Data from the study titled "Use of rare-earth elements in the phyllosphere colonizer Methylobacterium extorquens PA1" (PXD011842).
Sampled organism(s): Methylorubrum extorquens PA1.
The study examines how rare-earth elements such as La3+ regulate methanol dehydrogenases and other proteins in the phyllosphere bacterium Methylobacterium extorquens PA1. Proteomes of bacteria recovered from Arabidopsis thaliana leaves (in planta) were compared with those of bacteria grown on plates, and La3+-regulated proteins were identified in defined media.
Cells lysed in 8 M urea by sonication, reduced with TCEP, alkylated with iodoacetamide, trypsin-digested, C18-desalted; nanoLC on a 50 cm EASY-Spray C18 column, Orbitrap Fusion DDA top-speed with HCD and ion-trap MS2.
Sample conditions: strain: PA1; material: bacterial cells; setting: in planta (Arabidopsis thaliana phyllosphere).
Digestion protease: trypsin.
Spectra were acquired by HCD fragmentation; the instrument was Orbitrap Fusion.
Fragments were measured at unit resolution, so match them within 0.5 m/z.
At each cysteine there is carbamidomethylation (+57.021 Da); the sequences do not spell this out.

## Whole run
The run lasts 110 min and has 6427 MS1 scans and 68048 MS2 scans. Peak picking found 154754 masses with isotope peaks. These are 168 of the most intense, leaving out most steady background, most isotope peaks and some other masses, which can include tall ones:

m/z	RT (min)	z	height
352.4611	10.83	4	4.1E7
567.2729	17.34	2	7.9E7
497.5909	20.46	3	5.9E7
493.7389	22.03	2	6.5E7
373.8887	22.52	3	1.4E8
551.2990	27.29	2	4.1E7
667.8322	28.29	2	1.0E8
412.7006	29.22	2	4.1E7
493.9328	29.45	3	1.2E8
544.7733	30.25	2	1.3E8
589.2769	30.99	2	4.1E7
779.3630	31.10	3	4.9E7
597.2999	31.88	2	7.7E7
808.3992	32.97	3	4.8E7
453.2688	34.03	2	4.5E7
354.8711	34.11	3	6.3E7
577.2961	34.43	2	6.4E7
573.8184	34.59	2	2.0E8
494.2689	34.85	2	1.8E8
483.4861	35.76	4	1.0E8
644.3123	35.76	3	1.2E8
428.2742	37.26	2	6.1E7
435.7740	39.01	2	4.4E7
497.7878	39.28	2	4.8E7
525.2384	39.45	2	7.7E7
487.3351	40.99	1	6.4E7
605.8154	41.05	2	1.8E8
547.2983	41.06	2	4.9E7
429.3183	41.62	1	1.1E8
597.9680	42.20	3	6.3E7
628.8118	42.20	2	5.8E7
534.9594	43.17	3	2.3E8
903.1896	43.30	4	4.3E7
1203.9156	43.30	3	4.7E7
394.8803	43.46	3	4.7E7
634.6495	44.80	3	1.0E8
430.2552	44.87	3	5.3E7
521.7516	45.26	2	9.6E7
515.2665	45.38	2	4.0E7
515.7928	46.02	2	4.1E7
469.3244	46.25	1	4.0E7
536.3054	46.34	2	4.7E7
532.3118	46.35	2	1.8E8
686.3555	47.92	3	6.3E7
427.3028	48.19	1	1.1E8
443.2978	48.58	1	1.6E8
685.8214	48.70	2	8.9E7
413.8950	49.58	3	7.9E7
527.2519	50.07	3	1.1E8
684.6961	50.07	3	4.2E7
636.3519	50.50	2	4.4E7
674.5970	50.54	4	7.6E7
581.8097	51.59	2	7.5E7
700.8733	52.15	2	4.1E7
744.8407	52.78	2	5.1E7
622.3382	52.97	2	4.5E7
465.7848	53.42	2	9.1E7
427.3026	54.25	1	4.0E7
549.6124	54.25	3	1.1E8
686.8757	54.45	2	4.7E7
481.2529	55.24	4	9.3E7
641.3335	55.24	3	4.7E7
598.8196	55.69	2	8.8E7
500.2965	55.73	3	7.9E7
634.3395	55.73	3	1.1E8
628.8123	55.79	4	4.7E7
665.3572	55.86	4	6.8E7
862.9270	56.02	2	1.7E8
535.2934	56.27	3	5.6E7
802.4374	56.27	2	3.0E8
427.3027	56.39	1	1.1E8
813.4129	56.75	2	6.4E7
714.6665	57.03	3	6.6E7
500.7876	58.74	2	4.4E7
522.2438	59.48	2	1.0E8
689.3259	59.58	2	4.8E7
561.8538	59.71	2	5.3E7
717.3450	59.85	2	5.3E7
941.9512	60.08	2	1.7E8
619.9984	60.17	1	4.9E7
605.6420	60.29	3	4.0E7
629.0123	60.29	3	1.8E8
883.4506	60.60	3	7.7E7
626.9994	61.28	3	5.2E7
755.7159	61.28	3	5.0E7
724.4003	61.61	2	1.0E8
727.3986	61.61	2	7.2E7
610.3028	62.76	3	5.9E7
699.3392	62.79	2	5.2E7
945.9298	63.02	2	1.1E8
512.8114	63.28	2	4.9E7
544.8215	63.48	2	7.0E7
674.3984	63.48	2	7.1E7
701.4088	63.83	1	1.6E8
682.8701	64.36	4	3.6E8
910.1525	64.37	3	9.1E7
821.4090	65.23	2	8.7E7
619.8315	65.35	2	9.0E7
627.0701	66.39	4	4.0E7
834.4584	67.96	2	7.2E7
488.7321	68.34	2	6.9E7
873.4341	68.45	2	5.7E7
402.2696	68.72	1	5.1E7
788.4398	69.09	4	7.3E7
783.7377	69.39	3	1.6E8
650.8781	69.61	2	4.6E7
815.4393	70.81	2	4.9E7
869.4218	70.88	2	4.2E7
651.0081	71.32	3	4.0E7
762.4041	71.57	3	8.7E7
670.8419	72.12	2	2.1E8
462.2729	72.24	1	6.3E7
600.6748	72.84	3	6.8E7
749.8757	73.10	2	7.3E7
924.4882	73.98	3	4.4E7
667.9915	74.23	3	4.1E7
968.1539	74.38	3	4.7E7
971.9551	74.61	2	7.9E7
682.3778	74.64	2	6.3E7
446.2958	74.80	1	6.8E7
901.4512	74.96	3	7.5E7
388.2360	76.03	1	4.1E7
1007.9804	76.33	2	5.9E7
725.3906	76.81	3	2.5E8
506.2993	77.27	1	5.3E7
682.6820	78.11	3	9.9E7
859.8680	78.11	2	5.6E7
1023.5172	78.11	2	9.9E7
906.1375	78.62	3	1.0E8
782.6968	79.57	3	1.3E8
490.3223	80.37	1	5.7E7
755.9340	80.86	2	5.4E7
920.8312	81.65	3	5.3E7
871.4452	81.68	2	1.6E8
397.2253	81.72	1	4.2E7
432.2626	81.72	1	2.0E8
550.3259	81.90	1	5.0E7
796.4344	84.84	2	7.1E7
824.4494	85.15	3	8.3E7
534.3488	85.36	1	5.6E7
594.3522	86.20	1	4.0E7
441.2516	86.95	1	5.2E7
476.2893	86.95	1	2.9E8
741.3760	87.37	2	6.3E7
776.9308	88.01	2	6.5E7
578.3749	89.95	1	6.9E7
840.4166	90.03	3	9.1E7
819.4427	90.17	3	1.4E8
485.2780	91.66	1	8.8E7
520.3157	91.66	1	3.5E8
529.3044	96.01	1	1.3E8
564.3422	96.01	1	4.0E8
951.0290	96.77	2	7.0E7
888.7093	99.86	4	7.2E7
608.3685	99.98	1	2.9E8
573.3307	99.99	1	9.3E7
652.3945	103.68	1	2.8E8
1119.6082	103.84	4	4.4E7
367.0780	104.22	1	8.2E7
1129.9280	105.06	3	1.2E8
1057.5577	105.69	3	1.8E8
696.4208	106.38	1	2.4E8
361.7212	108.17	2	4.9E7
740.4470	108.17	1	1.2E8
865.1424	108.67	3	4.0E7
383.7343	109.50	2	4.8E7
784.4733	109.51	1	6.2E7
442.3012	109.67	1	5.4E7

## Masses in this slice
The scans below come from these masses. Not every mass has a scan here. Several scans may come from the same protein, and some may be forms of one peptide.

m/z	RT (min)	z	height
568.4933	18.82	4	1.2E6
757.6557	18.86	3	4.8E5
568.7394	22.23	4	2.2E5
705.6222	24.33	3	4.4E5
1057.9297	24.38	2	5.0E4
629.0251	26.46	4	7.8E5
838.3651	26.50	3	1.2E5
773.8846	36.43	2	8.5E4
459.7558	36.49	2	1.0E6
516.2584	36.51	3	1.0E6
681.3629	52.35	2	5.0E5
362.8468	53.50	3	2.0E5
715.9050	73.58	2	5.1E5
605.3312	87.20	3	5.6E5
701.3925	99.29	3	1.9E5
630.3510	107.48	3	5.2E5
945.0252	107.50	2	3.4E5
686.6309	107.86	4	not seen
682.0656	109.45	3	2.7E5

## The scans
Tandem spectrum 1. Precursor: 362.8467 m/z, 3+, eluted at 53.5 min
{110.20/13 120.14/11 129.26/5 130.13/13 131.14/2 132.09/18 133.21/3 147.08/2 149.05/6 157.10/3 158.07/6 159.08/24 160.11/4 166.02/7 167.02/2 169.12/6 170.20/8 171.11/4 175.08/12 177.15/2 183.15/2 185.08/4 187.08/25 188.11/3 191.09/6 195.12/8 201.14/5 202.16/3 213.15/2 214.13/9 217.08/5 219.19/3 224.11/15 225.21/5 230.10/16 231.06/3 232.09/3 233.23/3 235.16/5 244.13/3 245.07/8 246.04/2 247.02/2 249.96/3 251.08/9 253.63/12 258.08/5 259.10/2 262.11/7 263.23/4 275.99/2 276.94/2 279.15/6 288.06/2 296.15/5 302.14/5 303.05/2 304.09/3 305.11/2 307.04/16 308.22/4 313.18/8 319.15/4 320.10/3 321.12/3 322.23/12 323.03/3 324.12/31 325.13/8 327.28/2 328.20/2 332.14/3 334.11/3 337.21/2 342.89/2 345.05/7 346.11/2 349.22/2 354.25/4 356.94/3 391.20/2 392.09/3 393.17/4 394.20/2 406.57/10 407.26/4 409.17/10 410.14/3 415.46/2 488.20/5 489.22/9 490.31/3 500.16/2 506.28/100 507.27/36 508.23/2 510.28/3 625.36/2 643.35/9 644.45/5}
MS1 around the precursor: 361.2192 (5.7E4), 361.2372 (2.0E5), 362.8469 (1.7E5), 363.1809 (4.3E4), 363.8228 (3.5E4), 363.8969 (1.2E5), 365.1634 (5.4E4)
Peak labels:
m/z 175.08: y1 +R
m/z 262.11: y2 +S
m/z 409.17: y3 +F
m/z 506.28: y4 +P
m/z 253.63: y4++
m/z 643.35: y5 +H
m/z 322.23: y5++
m/z 258.08: b2 +AW
m/z 230.10: a2
m/z 110.20: immonium H
m/z 120.14: immonium F
m/z 159.08: immonium W
m/z 410.14: y3 isotope
m/z 507.27: y4 isotope
m/z 644.45: y5 isotope
Sequence: AWWHPFSR [99%]

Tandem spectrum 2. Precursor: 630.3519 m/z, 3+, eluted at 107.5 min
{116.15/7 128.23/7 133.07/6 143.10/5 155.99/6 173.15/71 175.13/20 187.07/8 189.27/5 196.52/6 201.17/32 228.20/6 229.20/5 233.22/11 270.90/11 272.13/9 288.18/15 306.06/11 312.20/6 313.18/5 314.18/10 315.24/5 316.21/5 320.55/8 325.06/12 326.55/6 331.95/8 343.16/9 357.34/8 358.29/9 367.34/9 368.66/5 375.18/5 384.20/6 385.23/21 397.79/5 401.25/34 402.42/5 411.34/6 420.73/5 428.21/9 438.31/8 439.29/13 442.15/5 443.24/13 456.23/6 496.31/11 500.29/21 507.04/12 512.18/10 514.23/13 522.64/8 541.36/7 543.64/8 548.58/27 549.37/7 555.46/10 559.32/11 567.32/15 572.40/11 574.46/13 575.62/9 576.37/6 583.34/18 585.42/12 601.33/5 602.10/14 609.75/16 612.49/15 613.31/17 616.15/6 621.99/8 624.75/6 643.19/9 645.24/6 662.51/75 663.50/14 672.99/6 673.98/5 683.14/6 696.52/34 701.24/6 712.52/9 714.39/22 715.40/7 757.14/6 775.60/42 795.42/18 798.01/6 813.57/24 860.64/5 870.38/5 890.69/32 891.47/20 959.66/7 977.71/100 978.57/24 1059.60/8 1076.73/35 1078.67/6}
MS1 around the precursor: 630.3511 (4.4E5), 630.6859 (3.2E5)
Peak labels:
m/z 175.13: y1 +R
m/z 288.18: y2 +L
m/z 401.25: y3 +L
m/z 548.58: y4 +F
m/z 662.51: y5 +N
m/z 331.95: y5++
m/z 775.60: y6 +I
m/z 890.69: y7 +D
m/z 977.71: y8 +S
m/z 1076.73: y9 +V
m/z 201.17: b2 +TV
m/z 314.18: b3 +L
m/z 385.23: b4 +A
m/z 585.42: b6 +AE
m/z 714.39: b7 +E
m/z 813.57: b8 +V
m/z 500.29: b10++ +VS
m/z 367.34: b4-H2O
m/z 438.31: b5-H2O
m/z 567.32: b6-H2O
m/z 696.52: b7-H2O
m/z 173.15: a2
m/z 402.42: y3 isotope
m/z 663.50: y5 isotope
m/z 715.40: b7 isotope
m/z 978.57: y8 isotope
Sequence: TVLAAEEVVSDINFLLR [99%]

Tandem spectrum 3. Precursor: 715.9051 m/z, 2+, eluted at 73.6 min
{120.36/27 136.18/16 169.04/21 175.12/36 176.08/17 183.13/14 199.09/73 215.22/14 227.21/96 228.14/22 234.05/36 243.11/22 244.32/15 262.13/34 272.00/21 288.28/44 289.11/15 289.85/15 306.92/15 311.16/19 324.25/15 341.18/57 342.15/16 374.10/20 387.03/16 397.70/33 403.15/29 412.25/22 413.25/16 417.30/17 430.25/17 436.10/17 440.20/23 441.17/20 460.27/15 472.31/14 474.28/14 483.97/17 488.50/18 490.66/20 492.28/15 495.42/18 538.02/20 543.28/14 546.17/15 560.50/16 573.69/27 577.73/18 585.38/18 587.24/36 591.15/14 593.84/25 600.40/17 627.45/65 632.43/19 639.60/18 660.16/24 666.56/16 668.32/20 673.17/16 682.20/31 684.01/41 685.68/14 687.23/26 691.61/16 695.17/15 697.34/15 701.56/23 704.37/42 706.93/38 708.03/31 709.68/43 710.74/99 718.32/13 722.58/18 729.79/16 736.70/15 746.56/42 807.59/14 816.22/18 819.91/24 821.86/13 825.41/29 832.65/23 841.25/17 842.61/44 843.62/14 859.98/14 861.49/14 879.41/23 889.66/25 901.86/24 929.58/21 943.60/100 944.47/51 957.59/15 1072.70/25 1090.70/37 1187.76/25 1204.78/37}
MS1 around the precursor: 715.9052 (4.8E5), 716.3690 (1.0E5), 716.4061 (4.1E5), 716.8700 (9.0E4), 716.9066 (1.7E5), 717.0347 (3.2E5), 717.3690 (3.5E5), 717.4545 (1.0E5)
Peak labels:
m/z 175.12: y1 +R
m/z 288.28: y2 +I
m/z 417.30: y3 +E
m/z 627.45: y5 +PI
m/z 842.61: y7 +QS
m/z 943.60: y8 +T
m/z 472.31: y8++
m/z 1090.70: y9 +F
m/z 1204.78: y10 +N
m/z 227.21: b2 +IL
m/z 341.18: b3 +N
m/z 488.50: b4 +F
m/z 324.25: b3-NH3
m/z 460.27: a4
m/z 706.93: precursor-H2O++
m/z 843.62: y7 isotope
m/z 944.47: y8 isotope
Sequence: ILNFTQSPIEIR [99%]

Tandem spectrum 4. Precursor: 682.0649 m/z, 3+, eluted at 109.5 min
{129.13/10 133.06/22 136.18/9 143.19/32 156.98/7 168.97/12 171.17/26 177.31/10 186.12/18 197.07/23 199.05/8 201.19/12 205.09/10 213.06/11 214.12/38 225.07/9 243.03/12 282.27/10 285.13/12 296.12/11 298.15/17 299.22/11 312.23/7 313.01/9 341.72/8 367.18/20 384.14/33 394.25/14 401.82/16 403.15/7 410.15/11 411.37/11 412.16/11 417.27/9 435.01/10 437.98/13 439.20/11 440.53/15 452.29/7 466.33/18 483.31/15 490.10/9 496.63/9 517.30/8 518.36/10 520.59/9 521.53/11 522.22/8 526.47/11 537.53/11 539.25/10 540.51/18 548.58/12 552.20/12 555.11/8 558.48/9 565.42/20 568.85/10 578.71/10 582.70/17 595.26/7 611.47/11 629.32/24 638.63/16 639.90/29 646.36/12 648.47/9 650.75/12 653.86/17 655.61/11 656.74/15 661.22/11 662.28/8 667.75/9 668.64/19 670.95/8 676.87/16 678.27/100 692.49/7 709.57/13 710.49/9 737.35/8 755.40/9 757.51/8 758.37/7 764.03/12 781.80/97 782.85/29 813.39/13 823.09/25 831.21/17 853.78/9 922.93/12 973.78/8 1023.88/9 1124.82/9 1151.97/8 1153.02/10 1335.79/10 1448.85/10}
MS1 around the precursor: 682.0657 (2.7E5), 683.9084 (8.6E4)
Peak labels:
m/z 638.63: y5
m/z 341.72: y9+++
m/z 781.80: y14++
m/z 831.21: y15++ +V
m/z 171.17: b2 +GL
m/z 384.14: b4 +VN
m/z 483.31: b5 +V
m/z 129.13: y1-H2O
m/z 394.25: y3-H2O
m/z 367.18: b4-NH3
m/z 466.33: b5-NH3
m/z 143.19: a2
m/z 668.64: y12++ or b13++
m/z 709.57: y6 or b7
m/z 1335.79: y12 or b13
Sequence: GLVNVPEAIETVLALIQHK [98%]

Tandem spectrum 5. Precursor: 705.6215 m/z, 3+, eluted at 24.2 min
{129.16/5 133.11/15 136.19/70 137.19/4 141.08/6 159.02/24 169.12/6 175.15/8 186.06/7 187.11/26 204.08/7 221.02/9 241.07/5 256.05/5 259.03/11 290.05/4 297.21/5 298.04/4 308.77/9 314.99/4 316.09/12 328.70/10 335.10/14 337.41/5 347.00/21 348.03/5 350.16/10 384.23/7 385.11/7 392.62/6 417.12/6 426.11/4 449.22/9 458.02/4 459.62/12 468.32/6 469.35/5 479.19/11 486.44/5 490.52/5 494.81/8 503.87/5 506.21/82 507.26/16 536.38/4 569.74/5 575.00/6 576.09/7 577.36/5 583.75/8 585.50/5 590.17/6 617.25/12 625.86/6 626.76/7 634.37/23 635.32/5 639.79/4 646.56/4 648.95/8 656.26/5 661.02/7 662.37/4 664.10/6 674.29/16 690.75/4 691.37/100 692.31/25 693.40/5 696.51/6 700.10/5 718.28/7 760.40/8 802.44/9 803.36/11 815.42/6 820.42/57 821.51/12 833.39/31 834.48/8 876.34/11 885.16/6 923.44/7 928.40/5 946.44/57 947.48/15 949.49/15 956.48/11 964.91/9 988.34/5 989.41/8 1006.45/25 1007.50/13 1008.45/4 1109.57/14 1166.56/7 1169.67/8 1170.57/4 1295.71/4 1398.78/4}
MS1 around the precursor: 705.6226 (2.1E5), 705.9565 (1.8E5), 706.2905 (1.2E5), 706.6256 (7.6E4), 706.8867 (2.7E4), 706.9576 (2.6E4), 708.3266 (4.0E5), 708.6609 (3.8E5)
Peak labels:
m/z 175.15: y1 +R
m/z 335.10: y2 +C
m/z 449.22: y3 +N
m/z 506.21: y4 +G
m/z 634.37: y5 +Q
m/z 691.37: y6 +G
m/z 820.42: y7 +E
m/z 949.49: y8 +E
m/z 1006.45: y9 +G
m/z 1169.67: y10 +Y
m/z 585.50: y10++
m/z 885.16: y15++
m/z 964.91: y16++ +C
m/z 187.11: b2 +DA
m/z 590.17: b5 +CEN
m/z 718.28: b6 +K
m/z 833.39: b7 +D
m/z 946.44: b8 +I
m/z 1109.57: b9 +Y
m/z 1166.56: b10 +G
m/z 1295.71: b11 +E
m/z 617.25: y5-NH3
m/z 674.29: y6-NH3
m/z 802.44: y7-H2O
m/z 803.36: y7-NH3
m/z 989.41: y9-NH3
m/z 169.12: b2-H2O
m/z 815.42: b7-H2O
m/z 928.40: b8-H2O
m/z 136.19: immonium Y
m/z 507.26: y4 isotope
m/z 635.32: y5 isotope
m/z 692.31: y6 isotope
m/z 821.51: y7 isotope
m/z 834.48: b7 isotope
m/z 947.48: b8 isotope
m/z 1007.50: y9 isotope
m/z 1170.57: y10 isotope
Sequence: DACENKDIYGEEGQGNCR [99%]

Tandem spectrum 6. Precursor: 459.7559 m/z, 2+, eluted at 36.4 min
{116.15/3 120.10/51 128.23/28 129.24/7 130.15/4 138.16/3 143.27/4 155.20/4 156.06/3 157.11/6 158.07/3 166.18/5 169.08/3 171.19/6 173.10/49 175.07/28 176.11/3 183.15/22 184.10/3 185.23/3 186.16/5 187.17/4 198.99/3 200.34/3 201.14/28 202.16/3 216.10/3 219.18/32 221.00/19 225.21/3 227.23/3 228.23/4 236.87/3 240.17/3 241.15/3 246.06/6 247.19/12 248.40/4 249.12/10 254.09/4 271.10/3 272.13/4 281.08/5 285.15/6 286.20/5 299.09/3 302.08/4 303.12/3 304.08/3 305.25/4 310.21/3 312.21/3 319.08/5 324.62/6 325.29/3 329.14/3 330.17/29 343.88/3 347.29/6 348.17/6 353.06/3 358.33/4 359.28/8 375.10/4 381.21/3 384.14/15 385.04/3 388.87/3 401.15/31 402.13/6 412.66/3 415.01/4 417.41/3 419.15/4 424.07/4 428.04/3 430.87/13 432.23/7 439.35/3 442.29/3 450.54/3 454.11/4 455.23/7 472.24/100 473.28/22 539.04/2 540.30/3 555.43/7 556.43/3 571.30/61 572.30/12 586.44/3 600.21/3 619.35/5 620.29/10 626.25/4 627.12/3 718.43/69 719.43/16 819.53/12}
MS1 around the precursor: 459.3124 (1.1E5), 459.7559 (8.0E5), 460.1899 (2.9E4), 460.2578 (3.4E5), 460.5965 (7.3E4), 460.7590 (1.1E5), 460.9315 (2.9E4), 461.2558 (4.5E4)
Peak labels:
m/z 175.07: y1 +R
m/z 304.08: y2 +E
m/z 401.15: y3 +P
m/z 472.24: y4 +A
m/z 571.30: y5 +V
m/z 718.43: y6 +F
m/z 819.53: y7 +T
m/z 201.14: b2 +VT
m/z 348.17: b3 +F
m/z 157.11: y1-H2O
m/z 384.14: y3-NH3
m/z 455.23: y4-NH3
m/z 183.15: b2-H2O
m/z 330.17: b3-H2O
m/z 173.10: a2
m/z 120.10: immonium F
m/z 385.04: y3-NH3 isotope
m/z 402.13: y3 isotope
m/z 473.28: y4 isotope
m/z 572.30: y5 isotope
m/z 719.43: y6 isotope
Sequence: VTFVAPER [99%]

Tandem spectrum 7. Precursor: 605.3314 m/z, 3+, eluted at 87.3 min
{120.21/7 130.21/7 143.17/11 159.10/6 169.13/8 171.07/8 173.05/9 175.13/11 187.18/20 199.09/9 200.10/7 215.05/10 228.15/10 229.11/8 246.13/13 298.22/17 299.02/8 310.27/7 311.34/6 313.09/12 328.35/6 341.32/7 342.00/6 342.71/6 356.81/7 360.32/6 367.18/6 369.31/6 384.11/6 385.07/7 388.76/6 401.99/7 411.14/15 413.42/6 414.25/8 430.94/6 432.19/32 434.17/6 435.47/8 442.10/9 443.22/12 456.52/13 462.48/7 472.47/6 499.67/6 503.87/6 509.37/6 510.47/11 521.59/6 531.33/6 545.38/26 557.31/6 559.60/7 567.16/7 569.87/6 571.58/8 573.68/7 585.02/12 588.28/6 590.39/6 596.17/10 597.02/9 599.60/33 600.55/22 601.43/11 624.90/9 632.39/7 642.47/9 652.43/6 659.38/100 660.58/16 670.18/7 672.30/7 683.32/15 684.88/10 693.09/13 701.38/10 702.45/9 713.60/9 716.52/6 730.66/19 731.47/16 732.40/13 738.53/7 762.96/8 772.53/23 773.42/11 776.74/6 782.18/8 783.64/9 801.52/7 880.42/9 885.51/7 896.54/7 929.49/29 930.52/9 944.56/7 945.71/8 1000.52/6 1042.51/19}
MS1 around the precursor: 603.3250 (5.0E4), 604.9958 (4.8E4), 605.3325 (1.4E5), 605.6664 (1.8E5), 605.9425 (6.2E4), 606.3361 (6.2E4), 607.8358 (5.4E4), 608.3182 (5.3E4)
Peak labels:
m/z 175.13: y1 +R
m/z 246.13: y2 +A
m/z 432.19: y3 +W
m/z 545.38: y4 +I
m/z 659.38: y5 +N
m/z 772.53: y6 +L
m/z 885.51: y7 +I
m/z 1000.52: y8 +D
m/z 557.31: y9++ +I
m/z 701.38: b6
m/z 929.49: b8 +ID
m/z 1042.51: b9 +I
m/z 228.15: y2-H2O
m/z 414.25: y3-H2O
m/z 443.22: y7++ or a4
m/z 599.60: precursor-H2O+++
m/z 159.10: immonium W
m/z 660.58: y5 isotope
m/z 773.42: y6 isotope
m/z 930.52: b8 isotope
Sequence: KLDNETIDILNIWAR [99%]

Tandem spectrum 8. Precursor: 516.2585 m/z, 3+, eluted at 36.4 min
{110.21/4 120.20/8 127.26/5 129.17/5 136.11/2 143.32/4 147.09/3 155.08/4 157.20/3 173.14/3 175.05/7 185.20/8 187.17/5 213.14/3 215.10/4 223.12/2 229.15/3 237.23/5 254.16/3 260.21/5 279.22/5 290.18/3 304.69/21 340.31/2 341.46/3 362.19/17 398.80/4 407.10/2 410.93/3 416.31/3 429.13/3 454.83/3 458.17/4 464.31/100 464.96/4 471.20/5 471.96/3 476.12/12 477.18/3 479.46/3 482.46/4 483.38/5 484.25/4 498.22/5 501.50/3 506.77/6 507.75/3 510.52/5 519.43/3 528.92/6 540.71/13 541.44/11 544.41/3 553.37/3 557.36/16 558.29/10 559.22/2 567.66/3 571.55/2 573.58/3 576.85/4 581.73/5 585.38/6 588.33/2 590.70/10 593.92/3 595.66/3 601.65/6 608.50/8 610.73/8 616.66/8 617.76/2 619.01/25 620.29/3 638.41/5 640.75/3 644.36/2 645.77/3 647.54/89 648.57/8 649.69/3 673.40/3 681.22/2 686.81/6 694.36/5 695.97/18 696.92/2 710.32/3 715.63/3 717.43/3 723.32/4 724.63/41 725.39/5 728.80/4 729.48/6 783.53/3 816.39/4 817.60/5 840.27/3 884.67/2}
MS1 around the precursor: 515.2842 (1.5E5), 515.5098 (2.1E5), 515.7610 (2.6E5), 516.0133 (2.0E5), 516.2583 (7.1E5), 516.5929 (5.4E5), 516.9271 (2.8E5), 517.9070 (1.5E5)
Peak labels:
m/z 175.05: y1 +R
m/z 608.50: y5
m/z 304.69: y5++
m/z 723.32: y6 +D
m/z 362.19: y6++
m/z 476.12: y8++ +ID
m/z 540.71: y9++ +E
m/z 590.70: y10++ +V
m/z 619.01: y11++ +G
m/z 647.54: y12++ +G
m/z 695.97: y13++ +P
m/z 464.31: y13+++
m/z 724.63: y14++ +G
m/z 254.16: b3 +VGP
m/z 136.11: immonium Y
Sequence: VGPGGVEIDDGRGYR [99%]

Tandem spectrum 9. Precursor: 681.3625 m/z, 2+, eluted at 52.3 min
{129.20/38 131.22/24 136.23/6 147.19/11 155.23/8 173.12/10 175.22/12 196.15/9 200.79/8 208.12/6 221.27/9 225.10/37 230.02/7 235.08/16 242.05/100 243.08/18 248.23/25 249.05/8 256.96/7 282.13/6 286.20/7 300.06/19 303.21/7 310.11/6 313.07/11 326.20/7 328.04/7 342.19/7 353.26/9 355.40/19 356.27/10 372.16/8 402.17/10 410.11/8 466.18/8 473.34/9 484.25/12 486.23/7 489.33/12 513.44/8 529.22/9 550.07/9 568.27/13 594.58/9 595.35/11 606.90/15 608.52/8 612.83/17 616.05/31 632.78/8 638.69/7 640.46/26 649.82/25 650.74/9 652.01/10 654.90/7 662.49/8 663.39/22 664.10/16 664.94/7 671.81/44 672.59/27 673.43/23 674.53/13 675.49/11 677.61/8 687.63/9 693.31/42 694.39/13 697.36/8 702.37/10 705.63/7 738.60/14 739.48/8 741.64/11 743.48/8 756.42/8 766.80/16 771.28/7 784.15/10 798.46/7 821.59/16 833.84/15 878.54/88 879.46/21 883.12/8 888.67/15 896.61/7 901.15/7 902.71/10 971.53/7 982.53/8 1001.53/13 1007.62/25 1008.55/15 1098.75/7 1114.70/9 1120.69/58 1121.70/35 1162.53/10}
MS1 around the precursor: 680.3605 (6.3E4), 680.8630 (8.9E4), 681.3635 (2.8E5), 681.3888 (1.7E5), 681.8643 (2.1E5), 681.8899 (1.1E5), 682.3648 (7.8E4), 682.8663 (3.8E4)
Peak labels:
m/z 175.22: y1 +R
m/z 303.21: y2 +Q
m/z 402.17: y3 +V
m/z 489.33: y4 +S
m/z 693.31: y6 +GF
m/z 821.59: y7 +Q
m/z 878.54: y8 +G
m/z 1007.62: y9 +E
m/z 1120.69: y10 +L
m/z 242.05: b2 +LQ
m/z 355.40: b3 +L
m/z 484.25: b4 +E
m/z 286.20: y2-NH3
m/z 616.05: y11-H2O++
m/z 225.10: b2-NH3
m/z 513.44: a5
m/z 694.39: y6 isotope
m/z 879.46: y8 isotope
m/z 1008.55: y9 isotope
m/z 1121.70: y10 isotope
Sequence: LQLEGQGFSVQR [99%]

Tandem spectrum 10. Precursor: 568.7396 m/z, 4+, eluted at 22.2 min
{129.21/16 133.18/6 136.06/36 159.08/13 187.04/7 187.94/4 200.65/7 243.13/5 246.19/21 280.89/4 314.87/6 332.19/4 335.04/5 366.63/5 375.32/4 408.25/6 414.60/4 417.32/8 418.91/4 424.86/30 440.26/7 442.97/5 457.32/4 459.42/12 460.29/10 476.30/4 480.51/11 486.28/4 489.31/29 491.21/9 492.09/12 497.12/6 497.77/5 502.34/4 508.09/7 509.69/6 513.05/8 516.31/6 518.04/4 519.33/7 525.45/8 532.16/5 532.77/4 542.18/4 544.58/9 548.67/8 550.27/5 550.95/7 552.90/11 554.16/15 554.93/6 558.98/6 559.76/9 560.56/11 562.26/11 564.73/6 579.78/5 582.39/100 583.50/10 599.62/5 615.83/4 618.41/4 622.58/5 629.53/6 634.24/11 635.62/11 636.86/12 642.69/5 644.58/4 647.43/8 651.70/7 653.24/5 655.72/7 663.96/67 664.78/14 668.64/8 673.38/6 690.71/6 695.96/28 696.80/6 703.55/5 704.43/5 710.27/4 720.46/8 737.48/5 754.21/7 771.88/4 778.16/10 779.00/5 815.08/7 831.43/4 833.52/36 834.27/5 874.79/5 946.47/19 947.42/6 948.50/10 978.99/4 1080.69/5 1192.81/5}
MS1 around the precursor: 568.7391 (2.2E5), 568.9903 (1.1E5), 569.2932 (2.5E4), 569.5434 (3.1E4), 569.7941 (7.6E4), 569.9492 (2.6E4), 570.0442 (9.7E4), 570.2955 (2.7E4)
Relative to scan 5, this peptide measures about 157.09 Da heavier. Recurring here: that scan's b2 and b8. Shifted by that mass, divided by the ion's charge: that scan's y10++ to 663.96 (y11++ here).
Peak labels:
m/z 491.21: y3 +CRR
m/z 246.19: y3++
m/z 424.86: y7++
m/z 489.31: y8++ +E
m/z 554.16: y9++ +E
m/z 582.39: y10++ +G
m/z 663.96: y11++ +Y
m/z 720.46: y12++ +I
m/z 778.16: y13++ +D
m/z 187.04: b2 +DA
m/z 946.47: b8
m/z 159.08: a2
m/z 136.06: immonium Y
m/z 947.42: b8 isotope
Sequence: DACENKDIYGEEGQGN[Deamidated]CRR [95%]

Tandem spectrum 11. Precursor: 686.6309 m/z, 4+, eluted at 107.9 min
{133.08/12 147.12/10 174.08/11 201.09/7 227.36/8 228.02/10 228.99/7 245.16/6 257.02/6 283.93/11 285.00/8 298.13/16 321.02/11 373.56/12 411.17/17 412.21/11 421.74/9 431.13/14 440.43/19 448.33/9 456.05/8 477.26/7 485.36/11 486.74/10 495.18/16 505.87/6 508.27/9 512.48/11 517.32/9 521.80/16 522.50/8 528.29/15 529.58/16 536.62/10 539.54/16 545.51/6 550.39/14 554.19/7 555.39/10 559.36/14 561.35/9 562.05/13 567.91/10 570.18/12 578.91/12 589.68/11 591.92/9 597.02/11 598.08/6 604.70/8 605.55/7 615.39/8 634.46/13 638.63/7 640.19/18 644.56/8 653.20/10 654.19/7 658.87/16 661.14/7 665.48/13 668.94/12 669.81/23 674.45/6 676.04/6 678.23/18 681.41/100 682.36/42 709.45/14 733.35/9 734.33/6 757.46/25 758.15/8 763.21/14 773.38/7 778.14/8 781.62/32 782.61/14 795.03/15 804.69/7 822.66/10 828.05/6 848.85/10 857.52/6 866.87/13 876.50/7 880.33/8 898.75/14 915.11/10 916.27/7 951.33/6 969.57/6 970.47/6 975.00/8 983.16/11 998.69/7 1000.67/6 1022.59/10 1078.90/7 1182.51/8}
Peak labels:
m/z 147.12: y1 +K
m/z 709.45: y6
m/z 822.66: y7 +L
m/z 781.62: y14++
m/z 757.46: b7
m/z 969.57: b9 +LV
m/z 485.36: b9++
m/z 1182.51: b11 +NV
m/z 591.92: b11++
m/z 640.19: b12++ +P
m/z 508.27: y4-NH3
m/z 201.09: a2
m/z 1022.59: y9 or y19++
Sequence: LDEGERGLVNVPEAIETVLALIQHK [99%]

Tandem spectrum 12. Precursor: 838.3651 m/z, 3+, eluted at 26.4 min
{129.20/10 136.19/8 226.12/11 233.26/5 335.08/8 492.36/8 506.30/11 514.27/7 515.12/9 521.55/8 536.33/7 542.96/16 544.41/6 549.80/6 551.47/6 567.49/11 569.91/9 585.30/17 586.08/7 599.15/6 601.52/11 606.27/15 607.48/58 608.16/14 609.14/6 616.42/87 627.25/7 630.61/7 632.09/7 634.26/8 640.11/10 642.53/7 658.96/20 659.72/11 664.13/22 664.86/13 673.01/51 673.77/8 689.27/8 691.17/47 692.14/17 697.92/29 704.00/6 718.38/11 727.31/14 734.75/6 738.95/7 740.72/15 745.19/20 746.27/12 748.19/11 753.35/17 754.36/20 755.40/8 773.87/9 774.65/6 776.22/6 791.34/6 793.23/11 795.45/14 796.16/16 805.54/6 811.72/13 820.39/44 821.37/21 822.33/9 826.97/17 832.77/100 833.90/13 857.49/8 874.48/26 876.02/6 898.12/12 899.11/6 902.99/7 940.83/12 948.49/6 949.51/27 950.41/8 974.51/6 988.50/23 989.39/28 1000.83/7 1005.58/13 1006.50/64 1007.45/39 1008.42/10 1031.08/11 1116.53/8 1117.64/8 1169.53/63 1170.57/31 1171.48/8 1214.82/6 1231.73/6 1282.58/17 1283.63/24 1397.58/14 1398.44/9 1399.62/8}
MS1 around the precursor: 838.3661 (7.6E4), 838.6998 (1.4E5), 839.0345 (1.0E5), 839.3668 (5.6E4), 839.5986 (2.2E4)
Against scan 5, the neutral mass is about 398.23 Da heavier. Recurring here: scan 5's y2, y4, y5, y6, y7, y8, y9 and y10. Shifted by that mass: scan 5's b5 to 988.50 (b8 here), b6 to 1116.53 (b9 here), b7 to 1231.73 (b10 here).
Peak labels:
m/z 335.08: y2 +CR
m/z 506.30: y4 +GN
m/z 634.26: y5 +Q
m/z 691.17: y6 +G
m/z 820.39: y7 +E
m/z 949.51: y8 +E
m/z 1006.50: y9 +G
m/z 1169.53: y10 +Y
m/z 1282.58: y11 +I
m/z 1397.58: y12 +D
m/z 795.45: y20+++
m/z 514.27: b4
m/z 874.48: b7 +ACE
m/z 988.50: b8 +N
m/z 1116.53: b9 +K
m/z 1231.73: b10 +D
m/z 616.42: b10++
m/z 673.01: b11++ +I
m/z 940.83: b16++
m/z 989.39: y9-NH3
m/z 876.02: y15-H2O++
m/z 857.49: b7-NH3
m/z 607.48: b10-H2O++
m/z 773.87: b13-H2O++
m/z 902.99: b15-H2O++
m/z 585.30: b5 or y10++
m/z 727.31: b6-H2O or b19+++
m/z 754.36: b12++ or y13-H2O++
m/z 832.77: precursor-H2O+++
m/z 136.19: immonium Y
m/z 692.14: y6 isotope
m/z 821.37: y7 isotope
m/z 950.41: y8 isotope
m/z 1007.45: y9 isotope
m/z 1170.57: y10 isotope
m/z 1398.44: y12 isotope
Sequence: ELRDACENKDIYGEEGQGNCR [99%]

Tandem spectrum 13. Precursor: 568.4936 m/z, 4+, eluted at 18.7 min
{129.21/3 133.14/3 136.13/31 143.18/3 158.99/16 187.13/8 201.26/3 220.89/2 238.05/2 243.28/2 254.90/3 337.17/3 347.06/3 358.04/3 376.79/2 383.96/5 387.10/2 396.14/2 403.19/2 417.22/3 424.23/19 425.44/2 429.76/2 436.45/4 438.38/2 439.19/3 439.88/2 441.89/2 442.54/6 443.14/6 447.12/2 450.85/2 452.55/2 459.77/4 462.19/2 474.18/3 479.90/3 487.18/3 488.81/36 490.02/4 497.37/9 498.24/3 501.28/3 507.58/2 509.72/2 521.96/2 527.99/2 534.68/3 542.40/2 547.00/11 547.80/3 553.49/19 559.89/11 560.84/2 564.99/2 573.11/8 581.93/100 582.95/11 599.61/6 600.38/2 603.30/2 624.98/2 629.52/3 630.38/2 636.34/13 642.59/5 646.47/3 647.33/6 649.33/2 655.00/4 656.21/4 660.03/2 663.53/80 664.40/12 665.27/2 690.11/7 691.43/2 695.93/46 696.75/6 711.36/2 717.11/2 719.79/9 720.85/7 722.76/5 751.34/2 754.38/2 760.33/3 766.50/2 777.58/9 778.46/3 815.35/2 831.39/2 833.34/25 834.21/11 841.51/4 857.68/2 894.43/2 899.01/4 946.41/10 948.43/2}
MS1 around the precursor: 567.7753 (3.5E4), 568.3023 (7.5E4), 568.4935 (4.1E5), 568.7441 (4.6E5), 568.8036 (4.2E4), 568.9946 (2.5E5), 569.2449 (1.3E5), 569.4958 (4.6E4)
Relative to scan 10, this peptide measures about 0.98 Da lighter. Recurring here: that scan's b2, b8, y8++, y10++ and y11++.
Peak labels:
m/z 424.23: y7++
m/z 488.81: y8++ +E
m/z 553.49: y9++ +E
m/z 581.93: y10++ +G
m/z 663.53: y11++ +Y
m/z 719.79: y12++ +I
m/z 777.58: y13++ +D
m/z 841.51: y14++ +K
m/z 695.93: y17+++ +CEN
m/z 187.13: b2 +DA
m/z 347.06: b3 +C
m/z 833.34: b7
m/z 946.41: b8 +I
m/z 158.99: a2
m/z 136.13: immonium Y
m/z 834.21: b7 isotope
Sequence: DACENKDIYGEEGQGNCRR [99%]

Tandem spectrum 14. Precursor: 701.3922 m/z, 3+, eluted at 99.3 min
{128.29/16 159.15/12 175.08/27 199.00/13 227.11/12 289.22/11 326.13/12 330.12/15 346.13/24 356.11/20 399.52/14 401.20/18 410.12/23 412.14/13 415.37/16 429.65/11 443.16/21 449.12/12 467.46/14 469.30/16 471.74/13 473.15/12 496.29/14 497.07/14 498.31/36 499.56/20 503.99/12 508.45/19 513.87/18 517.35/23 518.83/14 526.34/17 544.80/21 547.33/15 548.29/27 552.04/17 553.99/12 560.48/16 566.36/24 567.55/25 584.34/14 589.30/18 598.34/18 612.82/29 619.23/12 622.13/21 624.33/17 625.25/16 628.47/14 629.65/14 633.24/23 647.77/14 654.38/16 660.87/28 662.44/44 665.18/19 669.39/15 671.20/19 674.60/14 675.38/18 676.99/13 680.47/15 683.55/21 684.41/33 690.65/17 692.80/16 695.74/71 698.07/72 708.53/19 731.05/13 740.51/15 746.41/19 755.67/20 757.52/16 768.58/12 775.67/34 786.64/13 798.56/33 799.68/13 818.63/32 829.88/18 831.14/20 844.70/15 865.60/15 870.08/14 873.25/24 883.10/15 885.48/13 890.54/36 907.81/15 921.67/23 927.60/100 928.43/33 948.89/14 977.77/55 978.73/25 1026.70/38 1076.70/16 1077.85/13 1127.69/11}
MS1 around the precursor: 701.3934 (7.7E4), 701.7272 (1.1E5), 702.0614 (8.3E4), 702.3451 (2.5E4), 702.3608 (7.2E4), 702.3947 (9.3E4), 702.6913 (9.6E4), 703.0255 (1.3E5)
Relative to scan 2, this peptide measures about 213.12 Da heavier. The peaks in common include scan 2's y1, y3, y4, y5, y6, y7, y8 and y9. Shifted by that mass: that scan's b6 to 798.56 (b8 here), b7 to 927.60 (b9 here), b8 to 1026.70 (b10 here).
Peak labels:
m/z 175.08: y1 +R
m/z 401.20: y3 +LL
m/z 548.29: y4 +F
m/z 662.44: y5 +N
m/z 775.67: y6 +I
m/z 890.54: y7 +D
m/z 977.77: y8 +S
m/z 1076.70: y9 +V
m/z 669.39: b7
m/z 798.56: b8 +E
m/z 927.60: b9 +E
m/z 1026.70: b10 +V
m/z 513.87: b10++
m/z 695.74: precursor-H2O+++
m/z 799.68: b8 isotope
m/z 928.43: b9 isotope
m/z 978.73: y8 isotope
m/z 1077.85: y9 isotope
Sequence: GRTVLAAEEVVSDINFLLR [99%]

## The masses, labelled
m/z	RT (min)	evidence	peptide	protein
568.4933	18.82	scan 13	DACENKDIYGEEGQGNCRR	Uncharacterized protein (A0A1S1P5I4)
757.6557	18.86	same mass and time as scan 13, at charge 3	DACENKDIYGEEGQGNCRR	Uncharacterized protein (A0A1S1P5I4)
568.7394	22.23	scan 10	DACENKDIYGEEGQGN[Deamidated]CRR	Uncharacterized protein (A0A1S1P5I4)
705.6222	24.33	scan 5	DACENKDIYGEEGQGNCR	Uncharacterized protein (A0A1S1P5I4)
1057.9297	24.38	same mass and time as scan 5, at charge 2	DACENKDIYGEEGQGNCR	Uncharacterized protein (A0A1S1P5I4)
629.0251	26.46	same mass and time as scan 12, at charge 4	ELRDACENKDIYGEEGQGNCR	Uncharacterized protein (A0A1S1P5I4)
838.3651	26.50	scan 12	ELRDACENKDIYGEEGQGNCR	Uncharacterized protein (A0A1S1P5I4)
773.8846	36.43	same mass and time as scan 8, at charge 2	VGPGGVEIDDGRGYR	Uncharacterized protein (A0A1S1P5I4)
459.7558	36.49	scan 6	VTFVAPER	DUF3016 domain-containing protein (A0A2N9AJI3)
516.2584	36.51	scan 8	VGPGGVEIDDGRGYR	Uncharacterized protein (A0A1S1P5I4)
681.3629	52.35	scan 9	LQLEGQGFSVQR	histidine kinase (A0A1P8QT96)
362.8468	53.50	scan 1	AWWHPFSR	ABC1 atypical kinase-like domain-containing protein (A0A2N9AQN0)
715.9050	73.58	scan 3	ILNFTQSPIEIR	ABC1 atypical kinase-like domain-containing protein (A0A2N9AQN0)
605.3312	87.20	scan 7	KLDNETIDILNIWAR	ABC1 atypical kinase-like domain-containing protein (A0A2N9AQN0)
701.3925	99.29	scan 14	GRTVLAAEEVVSDINFLLR	DUF3016 domain-containing protein (A0A2N9AJI3)
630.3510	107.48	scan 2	TVLAAEEVVSDINFLLR	DUF3016 domain-containing protein (A0A2N9AJI3)
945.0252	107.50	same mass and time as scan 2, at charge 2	TVLAAEEVVSDINFLLR	DUF3016 domain-containing protein (A0A2N9AJI3)
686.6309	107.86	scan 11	LDEGERGLVNVPEAIETVLALIQHK	histidine kinase (A0A1P8QT96)
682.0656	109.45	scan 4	GLVNVPEAIETVLALIQHK	histidine kinase (A0A1P8QT96)

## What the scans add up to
- Scans 1, 3 and 7: 3 peptides of ABC1 atypical kinase-like domain-containing protein (TK0001_3036, A0A2N9AQN0, Methylorubrum extorquens). These scans cover residues 241-252, 262-269 and 339-353 of its 456 residues.
- Scans 2, 6 and 14: 3 peptides of DUF3016 domain-containing protein (TK0001_0907, A0A2N9AJI3, Methylorubrum extorquens). These scans cover residues 30-37 and 120-138 of its 171 residues.
- Scans 4, 9 and 11: 3 peptides of histidine kinase (KEC54_15900, A0A1P8QT96, Methylorubrum extorquens). These scans cover residues 34-45 and 423-447 of its 577 residues.
- Scans 5, 8, 10, 12 and 13: 4 peptides of Uncharacterized protein (BK022_09030, A0A1S1P5I4, Methylorubrum extorquens). These scans cover residues 28-42 and 56-77 of its 83 residues.